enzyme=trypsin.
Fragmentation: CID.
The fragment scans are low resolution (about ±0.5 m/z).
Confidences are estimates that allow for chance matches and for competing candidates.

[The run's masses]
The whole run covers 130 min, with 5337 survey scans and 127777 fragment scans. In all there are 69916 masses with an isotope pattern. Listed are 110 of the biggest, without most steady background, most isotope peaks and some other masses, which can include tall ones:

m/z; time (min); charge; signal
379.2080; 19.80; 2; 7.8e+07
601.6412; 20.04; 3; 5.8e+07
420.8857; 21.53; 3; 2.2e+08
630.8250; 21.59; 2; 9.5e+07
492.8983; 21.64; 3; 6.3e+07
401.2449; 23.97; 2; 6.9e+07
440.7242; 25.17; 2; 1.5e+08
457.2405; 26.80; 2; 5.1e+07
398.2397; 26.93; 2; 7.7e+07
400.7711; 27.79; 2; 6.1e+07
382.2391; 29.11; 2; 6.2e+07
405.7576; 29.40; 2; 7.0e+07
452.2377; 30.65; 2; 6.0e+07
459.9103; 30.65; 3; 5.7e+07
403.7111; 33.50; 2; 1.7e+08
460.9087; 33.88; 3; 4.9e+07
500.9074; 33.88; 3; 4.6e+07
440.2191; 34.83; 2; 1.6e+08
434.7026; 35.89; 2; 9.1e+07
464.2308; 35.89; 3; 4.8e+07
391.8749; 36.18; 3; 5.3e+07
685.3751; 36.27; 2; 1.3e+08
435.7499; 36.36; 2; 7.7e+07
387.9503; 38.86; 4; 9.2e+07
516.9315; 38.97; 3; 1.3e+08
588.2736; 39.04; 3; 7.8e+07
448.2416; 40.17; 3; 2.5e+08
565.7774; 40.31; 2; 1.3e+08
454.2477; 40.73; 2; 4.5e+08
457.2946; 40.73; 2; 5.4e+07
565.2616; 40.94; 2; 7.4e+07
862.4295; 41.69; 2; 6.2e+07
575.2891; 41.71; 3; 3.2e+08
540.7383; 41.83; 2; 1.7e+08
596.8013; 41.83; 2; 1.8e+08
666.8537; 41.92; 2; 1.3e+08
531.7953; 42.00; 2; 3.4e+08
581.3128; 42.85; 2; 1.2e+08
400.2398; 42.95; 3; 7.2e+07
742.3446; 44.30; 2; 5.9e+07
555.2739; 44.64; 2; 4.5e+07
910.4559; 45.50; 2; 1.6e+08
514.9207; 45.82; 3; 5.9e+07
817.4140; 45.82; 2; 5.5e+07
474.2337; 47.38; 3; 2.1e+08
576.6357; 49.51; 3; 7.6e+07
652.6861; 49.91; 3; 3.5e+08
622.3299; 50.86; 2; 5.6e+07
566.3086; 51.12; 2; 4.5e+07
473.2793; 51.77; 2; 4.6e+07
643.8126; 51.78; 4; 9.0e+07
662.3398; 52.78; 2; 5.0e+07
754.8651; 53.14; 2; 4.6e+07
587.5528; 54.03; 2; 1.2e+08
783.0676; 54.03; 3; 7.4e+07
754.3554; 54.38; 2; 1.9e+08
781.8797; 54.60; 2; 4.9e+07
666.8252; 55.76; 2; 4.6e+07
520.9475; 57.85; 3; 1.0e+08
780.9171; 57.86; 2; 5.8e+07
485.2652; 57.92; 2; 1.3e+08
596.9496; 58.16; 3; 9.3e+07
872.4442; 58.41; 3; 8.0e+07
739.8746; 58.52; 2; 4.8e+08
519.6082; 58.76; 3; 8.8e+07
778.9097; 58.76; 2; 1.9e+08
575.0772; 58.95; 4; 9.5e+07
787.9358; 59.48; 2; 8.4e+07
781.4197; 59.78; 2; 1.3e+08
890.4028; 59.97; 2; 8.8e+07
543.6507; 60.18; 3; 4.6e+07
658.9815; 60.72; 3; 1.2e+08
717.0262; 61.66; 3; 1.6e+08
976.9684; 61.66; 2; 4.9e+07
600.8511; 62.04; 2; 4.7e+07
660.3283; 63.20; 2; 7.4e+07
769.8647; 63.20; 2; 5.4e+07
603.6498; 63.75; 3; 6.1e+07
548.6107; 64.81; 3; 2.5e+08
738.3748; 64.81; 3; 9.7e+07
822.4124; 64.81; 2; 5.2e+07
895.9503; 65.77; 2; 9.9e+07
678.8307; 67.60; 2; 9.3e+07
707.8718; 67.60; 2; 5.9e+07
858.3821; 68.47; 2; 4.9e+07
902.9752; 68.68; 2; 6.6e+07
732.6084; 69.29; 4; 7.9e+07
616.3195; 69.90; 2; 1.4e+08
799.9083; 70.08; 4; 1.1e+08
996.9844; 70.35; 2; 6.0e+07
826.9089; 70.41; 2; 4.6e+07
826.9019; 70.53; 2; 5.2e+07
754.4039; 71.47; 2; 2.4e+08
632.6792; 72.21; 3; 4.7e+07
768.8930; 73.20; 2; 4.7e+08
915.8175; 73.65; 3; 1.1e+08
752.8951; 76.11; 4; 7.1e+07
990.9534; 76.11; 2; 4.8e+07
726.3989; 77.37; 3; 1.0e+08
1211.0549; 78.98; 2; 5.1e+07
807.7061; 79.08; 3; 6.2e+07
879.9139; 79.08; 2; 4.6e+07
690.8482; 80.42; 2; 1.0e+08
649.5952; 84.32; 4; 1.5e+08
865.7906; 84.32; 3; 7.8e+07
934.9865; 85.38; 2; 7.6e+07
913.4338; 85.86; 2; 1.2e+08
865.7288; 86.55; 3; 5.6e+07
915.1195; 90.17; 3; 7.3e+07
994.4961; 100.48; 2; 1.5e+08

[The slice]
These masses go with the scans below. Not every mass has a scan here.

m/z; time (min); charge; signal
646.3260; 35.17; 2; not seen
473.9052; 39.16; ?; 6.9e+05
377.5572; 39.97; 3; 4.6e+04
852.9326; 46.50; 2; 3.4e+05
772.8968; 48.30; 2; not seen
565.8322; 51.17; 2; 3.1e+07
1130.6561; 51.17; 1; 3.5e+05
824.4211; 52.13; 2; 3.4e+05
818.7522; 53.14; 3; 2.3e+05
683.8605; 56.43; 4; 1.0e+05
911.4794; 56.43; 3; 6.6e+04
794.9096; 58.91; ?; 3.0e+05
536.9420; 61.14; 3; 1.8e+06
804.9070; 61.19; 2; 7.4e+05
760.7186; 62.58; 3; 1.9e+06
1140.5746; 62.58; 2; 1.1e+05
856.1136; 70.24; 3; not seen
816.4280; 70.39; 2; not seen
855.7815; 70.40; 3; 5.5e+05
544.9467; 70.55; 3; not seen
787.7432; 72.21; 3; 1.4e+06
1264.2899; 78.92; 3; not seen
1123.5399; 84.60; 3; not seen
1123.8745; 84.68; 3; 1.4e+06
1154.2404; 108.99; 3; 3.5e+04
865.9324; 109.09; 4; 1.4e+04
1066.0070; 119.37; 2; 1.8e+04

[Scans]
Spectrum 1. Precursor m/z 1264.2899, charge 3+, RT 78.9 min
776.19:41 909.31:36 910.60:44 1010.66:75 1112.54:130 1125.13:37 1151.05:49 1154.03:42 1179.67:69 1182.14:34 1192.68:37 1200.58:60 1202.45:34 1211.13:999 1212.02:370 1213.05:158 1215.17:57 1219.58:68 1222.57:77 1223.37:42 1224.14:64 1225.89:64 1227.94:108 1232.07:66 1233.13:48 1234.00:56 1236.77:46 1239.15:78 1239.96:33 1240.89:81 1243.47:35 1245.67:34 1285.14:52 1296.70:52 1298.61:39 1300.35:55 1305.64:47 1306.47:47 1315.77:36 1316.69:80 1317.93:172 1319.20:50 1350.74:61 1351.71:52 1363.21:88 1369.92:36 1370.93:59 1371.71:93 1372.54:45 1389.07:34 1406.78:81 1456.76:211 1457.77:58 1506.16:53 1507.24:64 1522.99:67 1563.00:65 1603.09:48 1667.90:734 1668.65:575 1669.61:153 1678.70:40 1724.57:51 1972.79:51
Candidate sequences:
* ENVIPLLVTSNSDQFLTTPDGDEKDITQENSELK picked at isotope +1: toss-up, 55%
Peak labels:
- 1010.66: y18++
- 1112.54: y30+++ or b21-H2O++
- 1305.64: y23++
- 1456.76: y26++
- 1506.16: y27++
- 1563.00: y28++
- 1667.90: y30++
- 1724.57: y31++

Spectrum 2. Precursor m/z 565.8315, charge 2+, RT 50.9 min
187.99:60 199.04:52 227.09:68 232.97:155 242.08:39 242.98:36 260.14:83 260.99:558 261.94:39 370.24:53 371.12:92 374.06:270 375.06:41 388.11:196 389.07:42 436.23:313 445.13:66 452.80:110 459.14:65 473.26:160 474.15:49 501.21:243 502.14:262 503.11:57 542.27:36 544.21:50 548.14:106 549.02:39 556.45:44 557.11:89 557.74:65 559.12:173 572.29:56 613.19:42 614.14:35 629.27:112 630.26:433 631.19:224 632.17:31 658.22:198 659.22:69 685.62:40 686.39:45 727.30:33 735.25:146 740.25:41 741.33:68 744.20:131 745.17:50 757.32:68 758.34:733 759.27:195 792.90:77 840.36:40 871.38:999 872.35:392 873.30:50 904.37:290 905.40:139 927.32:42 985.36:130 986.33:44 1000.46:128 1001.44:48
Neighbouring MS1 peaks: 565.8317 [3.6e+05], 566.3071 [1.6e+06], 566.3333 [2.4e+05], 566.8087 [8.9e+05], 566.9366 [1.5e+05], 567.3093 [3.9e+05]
Candidate sequences:
* IIFVVGGPGSGK: near certain, 98%
Peak labels:
- 199.04: a2
- 227.09: b2
- 374.06: b3
- 375.06: b3 iso1
- 445.13: y5
- 452.80: y10++
- 473.26: b4
- 474.15: b4 iso1
- 502.14: y6
- 503.11: y6 iso1
- 544.21: a5
- 559.12: y7
- 572.29: b5
- 629.27: b6
- 658.22: y8
- 659.22: y8 iso1
- 686.39: b7
- 740.25: y9-NH3
- 757.32: y9
- 840.36: b9
- 904.37: y10
- 905.40: y10 iso1
- 927.32: b10
- 1000.46: y11-NH3
- 1001.44: y11-NH3 iso1

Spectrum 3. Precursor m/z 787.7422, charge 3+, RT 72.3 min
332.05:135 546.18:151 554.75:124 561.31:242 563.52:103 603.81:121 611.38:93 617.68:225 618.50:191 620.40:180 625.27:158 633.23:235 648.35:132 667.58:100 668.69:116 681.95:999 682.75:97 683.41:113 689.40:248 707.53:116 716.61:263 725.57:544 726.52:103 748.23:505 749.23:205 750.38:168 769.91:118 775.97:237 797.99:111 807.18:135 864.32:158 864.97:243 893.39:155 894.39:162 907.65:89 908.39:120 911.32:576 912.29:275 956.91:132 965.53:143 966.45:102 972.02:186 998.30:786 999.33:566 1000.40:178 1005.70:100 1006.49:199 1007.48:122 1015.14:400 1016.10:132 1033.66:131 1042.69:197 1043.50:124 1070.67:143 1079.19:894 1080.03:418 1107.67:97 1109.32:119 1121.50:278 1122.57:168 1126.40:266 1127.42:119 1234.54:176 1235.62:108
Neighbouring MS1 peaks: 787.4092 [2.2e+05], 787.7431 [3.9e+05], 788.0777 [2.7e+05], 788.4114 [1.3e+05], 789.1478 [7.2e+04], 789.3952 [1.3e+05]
Candidate sequences:
* M[Oxidation]KGVNSYPSLFIFRSGM[Oxidation]APVK: very likely, 95%
Peak labels:
- 546.18: b5
- 561.31: y5 or y10++
- 633.23: b6
- 864.97: y15++
- 893.39: b8
- 908.39: y16++
- 965.53: y17++ or b17-H2O++
- 1015.14: y18++
- 1107.67: y20++
- 1121.50: y10
- 1122.57: y10 iso1

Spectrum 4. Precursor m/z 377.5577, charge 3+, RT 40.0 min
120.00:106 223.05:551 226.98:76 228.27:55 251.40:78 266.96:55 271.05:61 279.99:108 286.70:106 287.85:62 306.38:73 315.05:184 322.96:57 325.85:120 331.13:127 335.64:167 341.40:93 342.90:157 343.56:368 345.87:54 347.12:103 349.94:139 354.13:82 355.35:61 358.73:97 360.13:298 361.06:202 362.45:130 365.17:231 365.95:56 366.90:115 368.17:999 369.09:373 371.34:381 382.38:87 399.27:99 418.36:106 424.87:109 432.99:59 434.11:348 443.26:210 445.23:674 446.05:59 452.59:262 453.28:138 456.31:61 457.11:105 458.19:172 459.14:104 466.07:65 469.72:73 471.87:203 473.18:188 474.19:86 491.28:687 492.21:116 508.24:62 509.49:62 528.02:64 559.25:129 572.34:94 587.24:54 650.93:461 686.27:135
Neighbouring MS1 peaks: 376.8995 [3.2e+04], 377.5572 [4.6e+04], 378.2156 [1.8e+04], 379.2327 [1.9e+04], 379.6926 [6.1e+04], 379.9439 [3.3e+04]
Same neutral mass as scan 2, in a different charge state, but 11 min earlier. Shared peaks include scan 2's b2, b4, b5, b7, y5, y7 and y10++.
Candidate sequences:
* IIFVVGGPGSGK: near certain, 99%
Peak labels:
- 120.00: imm F
- 223.05: y5++
- 226.98: b2
- 279.99: y7++
- 315.05: b6++
- 331.13: y4-NH3
- 343.56: b7++
- 445.23: y5
- 446.05: y5 iso1
- 452.59: y10++
- 473.18: b4
- 509.49: y11++
- 559.25: y7
- 572.34: b5
- 686.27: b7

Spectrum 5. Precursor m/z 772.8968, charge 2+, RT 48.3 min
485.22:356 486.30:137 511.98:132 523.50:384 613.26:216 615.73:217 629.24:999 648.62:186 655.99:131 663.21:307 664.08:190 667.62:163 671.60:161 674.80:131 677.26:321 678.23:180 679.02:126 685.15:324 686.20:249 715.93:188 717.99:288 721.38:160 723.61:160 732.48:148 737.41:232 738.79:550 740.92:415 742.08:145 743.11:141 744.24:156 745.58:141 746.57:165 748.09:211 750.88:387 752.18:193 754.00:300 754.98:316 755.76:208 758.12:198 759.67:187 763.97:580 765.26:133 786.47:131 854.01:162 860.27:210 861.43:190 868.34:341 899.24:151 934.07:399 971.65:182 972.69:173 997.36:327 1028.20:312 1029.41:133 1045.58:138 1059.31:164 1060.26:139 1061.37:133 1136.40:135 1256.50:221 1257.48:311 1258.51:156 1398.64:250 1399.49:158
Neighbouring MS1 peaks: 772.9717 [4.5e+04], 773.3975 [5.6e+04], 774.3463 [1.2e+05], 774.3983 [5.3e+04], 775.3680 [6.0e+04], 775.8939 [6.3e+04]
Candidate sequences:
* WTPDRPDFLQAAK: toss-up, 50%
* WTPDRPDFIQAAK: toss-up, 50%
The sequence fits with Ile and with Leu.
Peak labels (first sequence):
- 523.50: y9++
- 629.24: y11++
- 677.26: y6
- 678.23: y6 iso1
- 763.97: precursor-H2O++
- 868.34: b7
- 997.36: b8-H2O
- 1045.58: y9
- 1256.50: b10
- 1257.48: y11
- 1258.51: y11 iso1
- 1398.64: b12
- 1399.49: b12 iso1

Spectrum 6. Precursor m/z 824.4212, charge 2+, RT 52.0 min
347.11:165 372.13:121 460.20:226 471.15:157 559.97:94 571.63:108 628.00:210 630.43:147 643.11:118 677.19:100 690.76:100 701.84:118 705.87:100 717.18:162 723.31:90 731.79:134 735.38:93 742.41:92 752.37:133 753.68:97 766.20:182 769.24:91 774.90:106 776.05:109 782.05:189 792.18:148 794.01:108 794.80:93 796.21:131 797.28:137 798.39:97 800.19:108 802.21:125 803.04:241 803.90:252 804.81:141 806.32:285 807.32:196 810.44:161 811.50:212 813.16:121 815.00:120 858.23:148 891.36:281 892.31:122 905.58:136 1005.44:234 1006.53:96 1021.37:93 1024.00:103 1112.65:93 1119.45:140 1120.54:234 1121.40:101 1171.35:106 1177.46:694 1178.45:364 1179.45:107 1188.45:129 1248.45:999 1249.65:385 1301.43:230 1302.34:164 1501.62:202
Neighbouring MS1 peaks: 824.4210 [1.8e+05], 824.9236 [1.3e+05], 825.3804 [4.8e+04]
Candidate sequences:
* VSNVAGDNACSGILTVK: near certain, 99%
Peak labels:
- 347.11: y3
- 372.13: a4
- 460.20: y4
- 471.15: b5
- 630.43: y6
- 643.11: b7
- 774.90: y16++
- 891.36: y9
- 892.31: y9 iso1
- 1005.44: y10
- 1006.53: y10 iso1
- 1120.54: y11
- 1121.40: y11 iso1
- 1171.35: b13-NH3
- 1177.46: y12
- 1178.45: y12 iso1
- 1188.45: b13
- 1248.45: y13
- 1249.65: y13 iso1
- 1301.43: b14
- 1302.34: b14 iso1
- 1501.62: b16

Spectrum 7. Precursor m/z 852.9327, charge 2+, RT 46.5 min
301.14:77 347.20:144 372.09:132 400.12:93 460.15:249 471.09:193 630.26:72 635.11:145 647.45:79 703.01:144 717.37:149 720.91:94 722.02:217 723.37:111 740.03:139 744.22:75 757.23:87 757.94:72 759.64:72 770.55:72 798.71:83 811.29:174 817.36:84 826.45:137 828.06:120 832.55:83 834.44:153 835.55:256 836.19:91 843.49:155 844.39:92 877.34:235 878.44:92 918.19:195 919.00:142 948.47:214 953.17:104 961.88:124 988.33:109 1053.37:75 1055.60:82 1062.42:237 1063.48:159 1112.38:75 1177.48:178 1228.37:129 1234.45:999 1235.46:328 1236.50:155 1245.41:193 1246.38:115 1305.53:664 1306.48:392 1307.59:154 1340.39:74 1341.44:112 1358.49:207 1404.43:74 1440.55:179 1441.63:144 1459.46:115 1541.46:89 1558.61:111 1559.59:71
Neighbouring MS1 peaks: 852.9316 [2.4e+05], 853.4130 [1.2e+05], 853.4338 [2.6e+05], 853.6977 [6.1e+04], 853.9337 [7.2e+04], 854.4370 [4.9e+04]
Against scan 6, the neutral mass is about 57.02 Da heavier. The peaks in common include that scan's b5, y3, y4 and y6. Shifted by that mass: that scan's b13 to 1245.41, b14 to 1358.49, b16 to 1558.61, y9 to 948.47, y10 to 1062.42.
Candidate sequences:
* VSNVAGDNAC[Carbamidomethyl]SGILTVK: near certain, 99%
Peak labels:
- 301.14: b3
- 347.20: y3
- 372.09: a4
- 400.12: b4
- 460.15: y4
- 471.09: b5
- 630.26: y6
- 703.01: y14++
- 717.37: y7
- 757.23: b8
- 759.64: y15++
- 811.29: b9-NH3
- 877.34: y8
- 878.44: y8 iso1
- 948.47: y9
- 988.33: b10
- 1062.42: y10
- 1063.48: y10 iso1
- 1177.48: y11
- 1228.37: b13-NH3
- 1234.45: y12
- 1235.46: y12 iso1
- 1245.41: b13
- 1246.38: b13 iso1
- 1305.53: y13
- 1306.48: y13 iso1
- 1340.39: b14-H2O
- 1341.44: b14-NH3
- 1358.49: b14
- 1459.46: b15
- 1558.61: b16
- 1559.59: b16 iso1

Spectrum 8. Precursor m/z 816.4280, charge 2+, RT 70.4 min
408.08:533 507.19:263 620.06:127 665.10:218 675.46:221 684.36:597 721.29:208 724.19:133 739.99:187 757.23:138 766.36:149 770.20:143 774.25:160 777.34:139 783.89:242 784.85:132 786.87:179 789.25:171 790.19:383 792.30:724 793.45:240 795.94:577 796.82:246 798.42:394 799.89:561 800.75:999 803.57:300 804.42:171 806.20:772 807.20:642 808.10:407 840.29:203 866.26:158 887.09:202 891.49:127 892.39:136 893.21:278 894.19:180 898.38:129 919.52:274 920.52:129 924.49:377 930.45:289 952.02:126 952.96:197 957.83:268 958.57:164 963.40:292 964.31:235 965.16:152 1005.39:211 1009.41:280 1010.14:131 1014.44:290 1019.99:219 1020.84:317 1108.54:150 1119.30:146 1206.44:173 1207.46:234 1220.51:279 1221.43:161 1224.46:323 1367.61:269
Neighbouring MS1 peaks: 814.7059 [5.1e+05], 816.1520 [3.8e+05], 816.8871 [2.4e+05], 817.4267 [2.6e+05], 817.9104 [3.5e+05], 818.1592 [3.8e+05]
Candidate sequences:
* TYFTNNVATLVFNK: near certain, 99%
Peak labels:
- 408.08: y3
- 507.19: y4
- 684.36: y12++
- 721.29: y6
- 724.19: b6-NH3
- 792.30: y7
- 793.45: y7 iso1
- 840.29: b7
- 891.49: y8
- 893.21: b8-H2O
- 894.19: b8-H2O iso1
- 1005.39: y9
- 1206.44: b11-H2O
- 1207.46: b11-NH3
- 1220.51: y11
- 1221.43: y11 iso1
- 1224.46: b11
- 1367.61: y12

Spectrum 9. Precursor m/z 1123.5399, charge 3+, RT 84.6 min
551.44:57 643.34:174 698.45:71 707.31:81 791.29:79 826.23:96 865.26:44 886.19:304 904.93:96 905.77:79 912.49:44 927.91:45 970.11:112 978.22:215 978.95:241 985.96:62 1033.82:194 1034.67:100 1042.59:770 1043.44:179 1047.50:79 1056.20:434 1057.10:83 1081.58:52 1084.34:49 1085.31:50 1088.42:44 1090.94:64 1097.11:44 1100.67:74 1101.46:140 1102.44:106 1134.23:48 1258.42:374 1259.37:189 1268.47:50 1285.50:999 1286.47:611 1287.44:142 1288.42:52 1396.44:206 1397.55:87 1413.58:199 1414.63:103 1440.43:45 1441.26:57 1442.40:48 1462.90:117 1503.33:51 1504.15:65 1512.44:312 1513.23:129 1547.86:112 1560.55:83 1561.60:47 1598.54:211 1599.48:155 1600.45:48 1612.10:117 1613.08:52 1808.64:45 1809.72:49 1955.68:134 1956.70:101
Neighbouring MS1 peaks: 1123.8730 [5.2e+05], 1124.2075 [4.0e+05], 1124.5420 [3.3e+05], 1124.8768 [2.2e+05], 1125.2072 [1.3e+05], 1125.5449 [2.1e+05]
Candidate sequences:
* FILDGWHEMEPENPLFQPSPSMNNLVAQK: very likely, 90%
Peak labels:
- 643.34: y12++
- 707.31: y13++
- 886.19: y16++
- 904.93: b15++
- 978.95: b16++
- 1033.82: b17-NH3++ or b17-H2O++
- 1042.59: b17++
- 1056.20: y19++
- 1084.34: y10-NH3
- 1090.94: b18++
- 1101.46: y10
- 1102.44: y10 iso1
- 1258.42: b10
- 1259.37: b10 iso1
- 1268.47: y12-NH3
- 1285.50: y12
- 1286.47: y12 iso1
- 1413.58: y13
- 1414.63: y13 iso1
- 1440.43: y25++
- 1462.90: b25++
- 1512.44: b26++
- 1547.86: b27++
- 1560.55: y14
- 1561.60: y14 iso1
- 1598.54: b13
- 1599.48: b13 iso1
- 1612.10: b28++
- 1808.64: b15
- 1809.72: b15 iso1
- 1955.68: b16
- 1956.70: b16 iso1

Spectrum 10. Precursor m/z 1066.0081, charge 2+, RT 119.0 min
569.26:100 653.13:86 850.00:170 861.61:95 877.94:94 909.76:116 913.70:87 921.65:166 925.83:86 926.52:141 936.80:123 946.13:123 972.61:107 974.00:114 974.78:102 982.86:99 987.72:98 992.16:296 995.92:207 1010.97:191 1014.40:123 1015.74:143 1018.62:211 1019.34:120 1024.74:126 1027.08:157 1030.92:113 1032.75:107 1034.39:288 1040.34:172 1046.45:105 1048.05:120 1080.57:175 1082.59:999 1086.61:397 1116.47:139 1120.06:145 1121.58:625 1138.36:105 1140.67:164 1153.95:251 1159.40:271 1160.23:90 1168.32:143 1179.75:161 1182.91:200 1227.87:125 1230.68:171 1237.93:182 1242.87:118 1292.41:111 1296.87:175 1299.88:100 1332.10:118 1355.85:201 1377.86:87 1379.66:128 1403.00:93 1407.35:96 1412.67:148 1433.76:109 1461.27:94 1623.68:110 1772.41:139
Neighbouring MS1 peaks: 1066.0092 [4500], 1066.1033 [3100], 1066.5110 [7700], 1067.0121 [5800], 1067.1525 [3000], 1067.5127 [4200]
Candidate sequences:
* DTYETNTFFFLVFDLMK: very likely, 90%
Peak labels:
- 1379.66: b11

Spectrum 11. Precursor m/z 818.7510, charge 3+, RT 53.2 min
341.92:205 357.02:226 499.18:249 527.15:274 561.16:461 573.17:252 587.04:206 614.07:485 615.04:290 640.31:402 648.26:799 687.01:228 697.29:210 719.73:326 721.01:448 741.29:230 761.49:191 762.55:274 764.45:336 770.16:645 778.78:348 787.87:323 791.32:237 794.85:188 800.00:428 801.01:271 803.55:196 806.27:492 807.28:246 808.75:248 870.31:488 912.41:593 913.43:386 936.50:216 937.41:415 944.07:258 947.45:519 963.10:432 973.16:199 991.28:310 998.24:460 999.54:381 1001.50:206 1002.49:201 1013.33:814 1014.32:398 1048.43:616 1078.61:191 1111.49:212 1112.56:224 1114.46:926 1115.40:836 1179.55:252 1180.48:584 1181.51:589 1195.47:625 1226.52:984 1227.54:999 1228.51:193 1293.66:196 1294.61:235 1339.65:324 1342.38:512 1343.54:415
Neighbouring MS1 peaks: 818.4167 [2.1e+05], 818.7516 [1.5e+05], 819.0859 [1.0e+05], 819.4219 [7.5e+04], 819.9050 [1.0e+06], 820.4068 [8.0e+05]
Candidate sequences:
* RIQEITEQLDITTSEYEKEK picked at isotope +1: very likely, 90%
Peak labels:
- 499.18: a4
- 527.15: b4
- 614.07: y10++ or b10++
- 640.31: b5
- 721.01: b12++
- 741.29: b6
- 870.31: b7
- 912.41: y7
- 913.43: y7 iso1
- 1013.33: y8
- 1014.32: y8 iso1
- 1111.49: b9
- 1114.46: y9
- 1226.52: b10
- 1227.54: y10
- 1228.51: y10 iso1
- 1339.65: b11

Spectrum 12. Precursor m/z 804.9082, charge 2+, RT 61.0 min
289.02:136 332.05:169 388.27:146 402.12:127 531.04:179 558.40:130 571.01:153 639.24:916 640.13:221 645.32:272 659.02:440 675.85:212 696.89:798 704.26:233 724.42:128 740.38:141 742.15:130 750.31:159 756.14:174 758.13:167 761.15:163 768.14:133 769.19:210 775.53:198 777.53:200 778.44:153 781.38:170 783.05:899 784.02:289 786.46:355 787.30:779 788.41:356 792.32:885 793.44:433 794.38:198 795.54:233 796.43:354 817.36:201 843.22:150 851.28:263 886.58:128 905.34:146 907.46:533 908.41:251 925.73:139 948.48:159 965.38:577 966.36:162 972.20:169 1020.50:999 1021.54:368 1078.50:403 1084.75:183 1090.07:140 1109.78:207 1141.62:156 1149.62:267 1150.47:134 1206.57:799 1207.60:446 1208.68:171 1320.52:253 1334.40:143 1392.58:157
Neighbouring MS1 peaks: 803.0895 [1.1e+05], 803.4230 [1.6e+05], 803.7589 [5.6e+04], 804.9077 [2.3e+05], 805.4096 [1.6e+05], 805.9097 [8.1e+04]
Candidate sequences:
* SEDAGELDFSGLLKK: near certain, 99%
Peak labels:
- 332.05: b3
- 388.27: y3
- 558.40: y5
- 571.01: b6-H2O
- 639.24: y12++
- 645.32: y6
- 696.89: y13++
- 792.32: y7
- 793.44: y7 iso1
- 817.36: b8
- 907.46: y8
- 908.41: y8 iso1
- 1020.50: y9
- 1021.54: y9 iso1
- 1149.62: y10
- 1150.47: y10 iso1
- 1206.57: y11
- 1207.60: y11 iso1
- 1334.40: b13
- 1392.58: y13

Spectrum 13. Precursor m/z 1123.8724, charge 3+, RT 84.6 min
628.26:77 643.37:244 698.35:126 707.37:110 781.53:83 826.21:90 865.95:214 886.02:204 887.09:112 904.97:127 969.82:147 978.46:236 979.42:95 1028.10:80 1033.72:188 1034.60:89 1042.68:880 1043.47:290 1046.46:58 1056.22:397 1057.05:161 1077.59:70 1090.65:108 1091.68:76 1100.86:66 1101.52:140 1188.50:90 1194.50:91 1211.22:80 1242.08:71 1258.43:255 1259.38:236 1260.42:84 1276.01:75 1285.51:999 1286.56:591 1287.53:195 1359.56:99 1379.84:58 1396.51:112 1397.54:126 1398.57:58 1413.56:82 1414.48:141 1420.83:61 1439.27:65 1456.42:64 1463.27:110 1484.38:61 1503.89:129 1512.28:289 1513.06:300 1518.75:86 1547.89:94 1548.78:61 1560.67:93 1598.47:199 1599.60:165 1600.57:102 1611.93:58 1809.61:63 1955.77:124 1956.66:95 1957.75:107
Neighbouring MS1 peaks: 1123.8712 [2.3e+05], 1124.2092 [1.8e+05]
Candidate sequences:
* FILDGWHEMEPENPLFQPSPSMNNLVAQK picked at isotope +1: very likely, 85%
Peak labels:
- 643.37: y12++
- 707.37: y13++
- 886.02: y16++
- 904.97: b15++
- 978.46: b16++
- 1042.68: b17++
- 1056.22: y19++
- 1101.52: y10
- 1188.50: y11
- 1258.43: b10
- 1259.38: b10 iso1
- 1285.51: y12
- 1286.56: y12 iso1
- 1396.51: y13-NH3
- 1397.54: b24-NH3++ or b24-H2O++
- 1413.56: y13
- 1484.38: b12
- 1512.28: b26++
- 1547.89: b27++
- 1560.67: y14
- 1598.47: b13
- 1599.60: b13 iso1
- 1611.93: b28++
- 1955.77: b16
- 1956.66: b16 iso1

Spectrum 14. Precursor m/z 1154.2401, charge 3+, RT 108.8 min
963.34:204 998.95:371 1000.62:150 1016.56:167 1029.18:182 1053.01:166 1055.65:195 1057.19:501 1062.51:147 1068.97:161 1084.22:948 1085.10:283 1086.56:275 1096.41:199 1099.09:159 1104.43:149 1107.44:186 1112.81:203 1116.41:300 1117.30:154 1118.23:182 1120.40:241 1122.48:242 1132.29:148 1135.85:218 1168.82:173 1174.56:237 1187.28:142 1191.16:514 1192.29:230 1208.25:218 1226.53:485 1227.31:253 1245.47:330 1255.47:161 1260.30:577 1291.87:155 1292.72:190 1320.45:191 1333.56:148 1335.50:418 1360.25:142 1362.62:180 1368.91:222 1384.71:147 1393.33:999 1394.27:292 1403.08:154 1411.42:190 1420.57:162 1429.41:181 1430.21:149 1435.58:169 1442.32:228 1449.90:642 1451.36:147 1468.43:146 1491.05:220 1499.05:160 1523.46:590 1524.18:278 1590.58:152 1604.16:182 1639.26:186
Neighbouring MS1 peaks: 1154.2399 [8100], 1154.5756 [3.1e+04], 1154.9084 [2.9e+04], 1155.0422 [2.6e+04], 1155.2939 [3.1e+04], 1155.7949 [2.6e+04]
Candidate sequences:
* LAAC[Carbamidomethyl]FLDSMATLGLAAYGYGIRYEFGIFNQK: very likely, 90%
Peak labels:
- 998.95: y17++
- 1055.65: y18++
- 1062.51: b10-H2O
- 1084.22: y19++
- 1191.16: y21++
- 1226.53: y22++
- 1335.50: y24++
- 1393.33: y25++
- 1449.90: y26++
- 1523.46: y27++

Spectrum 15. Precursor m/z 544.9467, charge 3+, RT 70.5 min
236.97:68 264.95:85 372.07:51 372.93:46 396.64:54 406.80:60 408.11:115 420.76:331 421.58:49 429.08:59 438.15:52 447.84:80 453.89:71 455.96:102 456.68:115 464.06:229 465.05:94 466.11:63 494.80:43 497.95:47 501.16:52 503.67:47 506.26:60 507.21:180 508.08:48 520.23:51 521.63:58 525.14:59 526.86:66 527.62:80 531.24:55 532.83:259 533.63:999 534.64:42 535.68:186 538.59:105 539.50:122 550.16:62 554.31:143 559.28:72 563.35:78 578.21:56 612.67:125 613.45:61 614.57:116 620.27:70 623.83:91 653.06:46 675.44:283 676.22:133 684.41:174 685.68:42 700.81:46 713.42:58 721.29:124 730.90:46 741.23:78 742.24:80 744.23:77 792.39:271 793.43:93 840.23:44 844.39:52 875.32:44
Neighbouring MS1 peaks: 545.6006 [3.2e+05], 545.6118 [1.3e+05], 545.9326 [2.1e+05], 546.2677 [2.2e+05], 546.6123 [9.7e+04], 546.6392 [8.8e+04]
Candidate sequences:
* TYFTNN[Deamidated]VATLVFNK: toss-up, 45%
* TYFTN[Deamidated]NVATLVFNK: long shot, 35%
* TYFTNNVATLVFNK picked at isotope +1: long shot, 5%
Peak labels (first sequence):
- 264.95: b2
- 396.64: y7++
- 408.11: y3
- 420.76: b7++
- 447.84: b8-H2O++
- 456.68: b8++
- 503.67: y9++
- 507.21: y4
- 508.08: y4 iso1
- 620.27: y5
- 721.29: y6
- 742.24: b6
- 792.39: y7
- 793.43: y7 iso1

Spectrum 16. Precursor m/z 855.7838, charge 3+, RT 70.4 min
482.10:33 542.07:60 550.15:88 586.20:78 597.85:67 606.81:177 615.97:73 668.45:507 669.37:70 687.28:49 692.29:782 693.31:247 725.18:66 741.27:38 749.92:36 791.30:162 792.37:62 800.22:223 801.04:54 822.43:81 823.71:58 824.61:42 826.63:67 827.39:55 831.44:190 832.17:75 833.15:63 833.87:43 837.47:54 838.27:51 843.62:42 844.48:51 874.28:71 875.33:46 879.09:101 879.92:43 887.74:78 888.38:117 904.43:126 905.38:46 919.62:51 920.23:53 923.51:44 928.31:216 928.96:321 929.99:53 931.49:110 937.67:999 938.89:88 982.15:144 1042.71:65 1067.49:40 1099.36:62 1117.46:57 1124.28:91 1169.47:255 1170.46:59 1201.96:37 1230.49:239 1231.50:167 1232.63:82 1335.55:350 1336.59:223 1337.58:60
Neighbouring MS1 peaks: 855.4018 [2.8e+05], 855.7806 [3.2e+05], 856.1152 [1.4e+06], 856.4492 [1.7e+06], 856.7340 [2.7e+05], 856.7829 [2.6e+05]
Candidate sequences:
* RSLLSGEETGSLPGNYLVPIYSGR: very likely, 90%
Peak labels:
- 482.10: y4
- 586.20: a6
- 606.81: b12-H2O++
- 668.45: y12++
- 692.29: y6
- 693.31: y6 iso1
- 749.92: b15++
- 791.30: y7
- 792.37: y7 iso1
- 822.43: b16-H2O++
- 831.44: b16++
- 879.09: b17-H2O++
- 888.38: b17++
- 904.43: y8
- 905.38: y8 iso1
- 928.31: b18-H2O++
- 937.67: b18++
- 1067.49: y9
- 1117.46: b11
- 1124.28: b21++
- 1230.49: b12
- 1231.50: b12 iso1
- 1335.55: y12
- 1336.59: y12 iso1

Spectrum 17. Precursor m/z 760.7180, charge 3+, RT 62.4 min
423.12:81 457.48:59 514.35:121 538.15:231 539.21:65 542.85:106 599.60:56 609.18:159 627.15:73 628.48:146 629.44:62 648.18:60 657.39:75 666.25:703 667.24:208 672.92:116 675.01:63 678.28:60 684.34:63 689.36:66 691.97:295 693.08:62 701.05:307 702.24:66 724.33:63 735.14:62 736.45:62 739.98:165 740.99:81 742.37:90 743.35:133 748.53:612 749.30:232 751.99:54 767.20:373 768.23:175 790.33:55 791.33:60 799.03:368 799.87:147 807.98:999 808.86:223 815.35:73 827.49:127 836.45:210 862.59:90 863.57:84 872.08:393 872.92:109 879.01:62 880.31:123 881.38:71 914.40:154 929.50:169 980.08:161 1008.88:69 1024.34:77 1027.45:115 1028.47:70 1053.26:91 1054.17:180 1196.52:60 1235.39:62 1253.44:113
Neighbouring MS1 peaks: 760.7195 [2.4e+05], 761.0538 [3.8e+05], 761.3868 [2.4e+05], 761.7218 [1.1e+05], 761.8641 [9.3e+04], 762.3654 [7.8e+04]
Candidate sequences:
* RGITNLC[Carbamidomethyl]VIGGDGSLTGADTFR: near certain, 99%
Peak labels:
- 423.12: y3
- 514.35: b9++
- 538.15: y4
- 539.21: y4 iso1
- 542.85: b10++
- 609.18: y5
- 627.15: y13++
- 657.39: b13++
- 666.25: y6
- 667.24: y6 iso1
- 691.97: b14-H2O++
- 701.05: b14++
- 724.33: y15-H2O++
- 748.53: b15-H2O++
- 767.20: y7
- 768.23: y7 iso1
- 799.03: b16-H2O++
- 807.98: b16++
- 815.35: b7
- 827.49: b17-H2O++
- 836.45: b17++
- 872.08: b18++
- 880.31: y8
- 881.38: y8 iso1
- 914.40: b8
- 929.50: b19++
- 980.08: b20++
- 1024.34: y10
- 1027.45: b9
- 1028.47: b9 iso1
- 1196.52: y12
- 1253.44: y13

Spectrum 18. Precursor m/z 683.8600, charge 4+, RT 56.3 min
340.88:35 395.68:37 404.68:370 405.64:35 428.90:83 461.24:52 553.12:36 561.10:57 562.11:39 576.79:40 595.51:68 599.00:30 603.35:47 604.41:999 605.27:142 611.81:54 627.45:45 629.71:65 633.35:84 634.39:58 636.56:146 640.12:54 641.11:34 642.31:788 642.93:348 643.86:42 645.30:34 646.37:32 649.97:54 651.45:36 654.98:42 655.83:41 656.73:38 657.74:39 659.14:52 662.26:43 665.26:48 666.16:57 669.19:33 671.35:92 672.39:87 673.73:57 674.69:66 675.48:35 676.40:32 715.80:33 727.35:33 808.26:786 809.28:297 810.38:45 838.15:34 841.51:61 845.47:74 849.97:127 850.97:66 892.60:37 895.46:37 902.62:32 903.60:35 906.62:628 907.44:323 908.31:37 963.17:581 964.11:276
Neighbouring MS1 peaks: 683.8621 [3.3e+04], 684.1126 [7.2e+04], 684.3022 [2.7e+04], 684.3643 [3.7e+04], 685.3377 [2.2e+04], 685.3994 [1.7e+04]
Candidate sequences:
* LVHQTILC[Carbamidomethyl]HQNPVTGLLPASYDQK: very likely, 90%
Peak labels:
- 404.68: y7++
- 642.31: b17+++
- 808.26: y7
- 809.28: y7 iso1
- 849.97: b15++
- 906.62: b16++
- 963.17: b17++

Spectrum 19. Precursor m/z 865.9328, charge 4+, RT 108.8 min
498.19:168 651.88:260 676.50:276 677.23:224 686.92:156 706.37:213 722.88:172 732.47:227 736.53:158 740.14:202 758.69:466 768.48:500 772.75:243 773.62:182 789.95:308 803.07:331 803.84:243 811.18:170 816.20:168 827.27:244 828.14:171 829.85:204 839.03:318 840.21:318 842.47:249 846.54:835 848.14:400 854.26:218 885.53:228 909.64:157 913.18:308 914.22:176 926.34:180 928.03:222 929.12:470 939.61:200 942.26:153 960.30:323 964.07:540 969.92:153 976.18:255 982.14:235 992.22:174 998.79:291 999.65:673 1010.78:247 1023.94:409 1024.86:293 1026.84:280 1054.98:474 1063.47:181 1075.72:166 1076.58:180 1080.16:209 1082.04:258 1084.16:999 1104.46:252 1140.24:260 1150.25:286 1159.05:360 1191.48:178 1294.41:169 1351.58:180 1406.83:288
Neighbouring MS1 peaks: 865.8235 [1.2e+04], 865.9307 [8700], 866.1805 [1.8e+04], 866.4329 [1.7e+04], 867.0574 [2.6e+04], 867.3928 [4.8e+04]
Candidate sequences:
* LAAC[Carbamidomethyl]FLDSMATLGLAAYGYGIRYEFGIFNQK: very likely, 90%
Peak labels:
- 676.50: b6 or b13++
- 706.37: y6
- 736.53: y12++
- 768.48: b15++
- 846.54: y14++
- 885.53: b17++
- 928.03: y15++
- 929.12: y25+++
- 1023.94: b20++
- 1084.16: y19++
- 1159.05: b22++
- 1191.48: y21++
- 1351.58: b13
- 1406.83: b26++

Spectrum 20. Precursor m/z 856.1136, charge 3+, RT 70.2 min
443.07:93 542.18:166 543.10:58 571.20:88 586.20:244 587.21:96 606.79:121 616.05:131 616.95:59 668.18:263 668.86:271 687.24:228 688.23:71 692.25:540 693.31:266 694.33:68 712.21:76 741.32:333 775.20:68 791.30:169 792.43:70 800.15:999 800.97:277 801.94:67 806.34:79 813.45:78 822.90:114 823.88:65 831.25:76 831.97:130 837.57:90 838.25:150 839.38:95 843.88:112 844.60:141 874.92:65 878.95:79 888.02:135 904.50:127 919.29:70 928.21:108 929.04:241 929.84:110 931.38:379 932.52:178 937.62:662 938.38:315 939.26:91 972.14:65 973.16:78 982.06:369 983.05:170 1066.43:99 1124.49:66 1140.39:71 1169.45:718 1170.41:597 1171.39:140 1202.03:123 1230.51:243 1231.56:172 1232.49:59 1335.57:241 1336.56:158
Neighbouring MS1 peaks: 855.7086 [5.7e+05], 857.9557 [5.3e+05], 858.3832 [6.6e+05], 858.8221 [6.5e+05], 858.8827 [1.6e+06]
Candidate sequences:
* RSLLSGEETGSLPGNYLVPIYSGR picked at isotope +1: toss-up, 60%
* RSLLSGEETGSLPGN[Deamidated]YLVPIYSGR: long shot, 10%
A deamidated peptide is hard to tell from a heavier isotope of the unmodified one.
Peak labels (first sequence):
- 606.79: b12-H2O++
- 616.05: b12++
- 668.18: y12++
- 692.25: y6
- 693.31: y6 iso1
- 791.30: y7
- 792.43: y7 iso1
- 831.25: b16++
- 878.95: b17-H2O++
- 888.02: b17++
- 904.50: y8
- 937.62: b18++
- 1230.51: b12
- 1231.56: b12 iso1
- 1335.57: y12
- 1336.56: y12 iso1

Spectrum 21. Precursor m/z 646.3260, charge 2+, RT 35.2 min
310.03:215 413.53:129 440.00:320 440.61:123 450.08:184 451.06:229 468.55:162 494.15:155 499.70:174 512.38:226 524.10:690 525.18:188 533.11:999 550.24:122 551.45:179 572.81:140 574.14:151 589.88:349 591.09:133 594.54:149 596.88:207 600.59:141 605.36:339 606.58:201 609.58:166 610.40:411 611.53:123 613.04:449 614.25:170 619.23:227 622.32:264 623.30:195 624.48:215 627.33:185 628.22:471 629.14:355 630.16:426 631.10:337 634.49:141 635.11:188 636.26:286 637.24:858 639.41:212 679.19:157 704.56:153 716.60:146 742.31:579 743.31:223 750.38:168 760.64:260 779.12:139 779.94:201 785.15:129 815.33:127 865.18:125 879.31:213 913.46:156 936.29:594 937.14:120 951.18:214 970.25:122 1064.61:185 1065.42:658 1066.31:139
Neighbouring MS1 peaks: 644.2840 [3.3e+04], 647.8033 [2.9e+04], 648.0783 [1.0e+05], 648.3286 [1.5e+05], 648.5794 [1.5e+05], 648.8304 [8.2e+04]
Candidate sequences:
* LIEGHEYQFR: very likely, 90%
Peak labels:
- 440.00: y6++
- 450.08: y3
- 533.11: y8++
- 550.24: b5
- 589.88: y9++
- 613.04: y4
- 637.24: precursor-H2O++
- 679.19: b6
- 742.31: y5
- 743.31: y5 iso1
- 879.31: y6
- 936.29: y7
- 937.14: y7 iso1
- 970.25: b8
- 1065.42: y8
- 1066.31: y8 iso1

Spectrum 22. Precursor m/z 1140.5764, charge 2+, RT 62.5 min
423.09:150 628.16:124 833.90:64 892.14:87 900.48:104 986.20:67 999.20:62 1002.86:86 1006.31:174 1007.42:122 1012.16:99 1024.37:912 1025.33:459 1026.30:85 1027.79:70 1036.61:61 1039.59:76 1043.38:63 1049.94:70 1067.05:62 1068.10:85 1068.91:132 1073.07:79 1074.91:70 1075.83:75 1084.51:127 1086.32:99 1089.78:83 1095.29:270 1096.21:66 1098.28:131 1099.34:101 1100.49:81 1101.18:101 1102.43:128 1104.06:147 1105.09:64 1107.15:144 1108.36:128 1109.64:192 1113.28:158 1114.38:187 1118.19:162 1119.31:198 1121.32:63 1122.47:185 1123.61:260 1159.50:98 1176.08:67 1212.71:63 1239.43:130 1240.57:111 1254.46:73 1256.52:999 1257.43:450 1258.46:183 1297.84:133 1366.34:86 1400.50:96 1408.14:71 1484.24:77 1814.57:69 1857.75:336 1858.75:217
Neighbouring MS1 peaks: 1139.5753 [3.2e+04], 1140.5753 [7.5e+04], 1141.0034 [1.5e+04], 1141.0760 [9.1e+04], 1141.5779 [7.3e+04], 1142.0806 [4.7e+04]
Candidate sequences:
* RGITNLC[Carbamidomethyl]VIGGDGSLTGADTFR: very likely, 90%
Peak labels:
- 423.09: y3
- 1006.31: y10-H2O
- 1007.42: y10-H2O iso1
- 1024.37: y10
- 1025.33: y10 iso1
- 1084.51: b10
- 1121.32: y11-H2O
- 1122.47: y11-NH3
- 1123.61: b11-H2O
- 1239.43: b12-NH3
- 1240.57: b12-NH3 iso1
- 1256.52: b12
- 1257.43: b12 iso1
- 1366.34: y14
- 1400.50: b14
- 1857.75: b19
- 1858.75: b19 iso1

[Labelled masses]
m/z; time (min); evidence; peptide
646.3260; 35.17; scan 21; LIEGHEYQFR
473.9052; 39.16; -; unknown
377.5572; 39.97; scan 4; IIFVVGGPGSGK
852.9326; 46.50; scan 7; VSNVAGDNAC[Carbamidomethyl]SGILTVK
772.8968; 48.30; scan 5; WTPDRPDFLQAAK (I or L uncertain)
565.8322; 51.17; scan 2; IIFVVGGPGSGK
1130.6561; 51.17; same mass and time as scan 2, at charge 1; IIFVVGGPGSGK
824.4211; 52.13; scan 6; VSNVAGDNACSGILTVK
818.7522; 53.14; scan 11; RIQEITEQLDITTSEYEKEK picked at isotope +1
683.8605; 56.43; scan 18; LVHQTILC[Carbamidomethyl]HQNPVTGLLPASYDQK
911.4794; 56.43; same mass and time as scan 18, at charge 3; LVHQTILC[Carbamidomethyl]HQNPVTGLLPASYDQK
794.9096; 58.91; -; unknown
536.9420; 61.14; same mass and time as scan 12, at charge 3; SEDAGELDFSGLLKK
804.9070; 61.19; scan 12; SEDAGELDFSGLLKK
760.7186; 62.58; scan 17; RGITNLC[Carbamidomethyl]VIGGDGSLTGADTFR
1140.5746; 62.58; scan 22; RGITNLC[Carbamidomethyl]VIGGDGSLTGADTFR
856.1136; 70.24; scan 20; RSLLSGEETGSLPGNYLVPIYSGR picked at isotope +1 (uncertain)
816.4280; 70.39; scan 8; TYFTNNVATLVFNK
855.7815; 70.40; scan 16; RSLLSGEETGSLPGNYLVPIYSGR
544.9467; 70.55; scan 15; TYFTNN[Deamidated]VATLVFNK (modification uncertain)
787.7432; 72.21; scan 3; M[Oxidation]KGVNSYPSLFIFRSGM[Oxidation]APVK
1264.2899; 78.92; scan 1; ENVIPLLVTSNSDQFLTTPDGDEKDITQENSELK picked at isotope +1 (uncertain)
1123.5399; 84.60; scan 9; FILDGWHEMEPENPLFQPSPSMNNLVAQK
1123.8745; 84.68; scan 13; FILDGWHEMEPENPLFQPSPSMNNLVAQK picked at isotope +1
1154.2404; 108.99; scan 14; LAAC[Carbamidomethyl]FLDSMATLGLAAYGYGIRYEFGIFNQK
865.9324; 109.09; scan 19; LAAC[Carbamidomethyl]FLDSMATLGLAAYGYGIRYEFGIFNQK
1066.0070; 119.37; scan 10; DTYETNTFFFLVFDLMK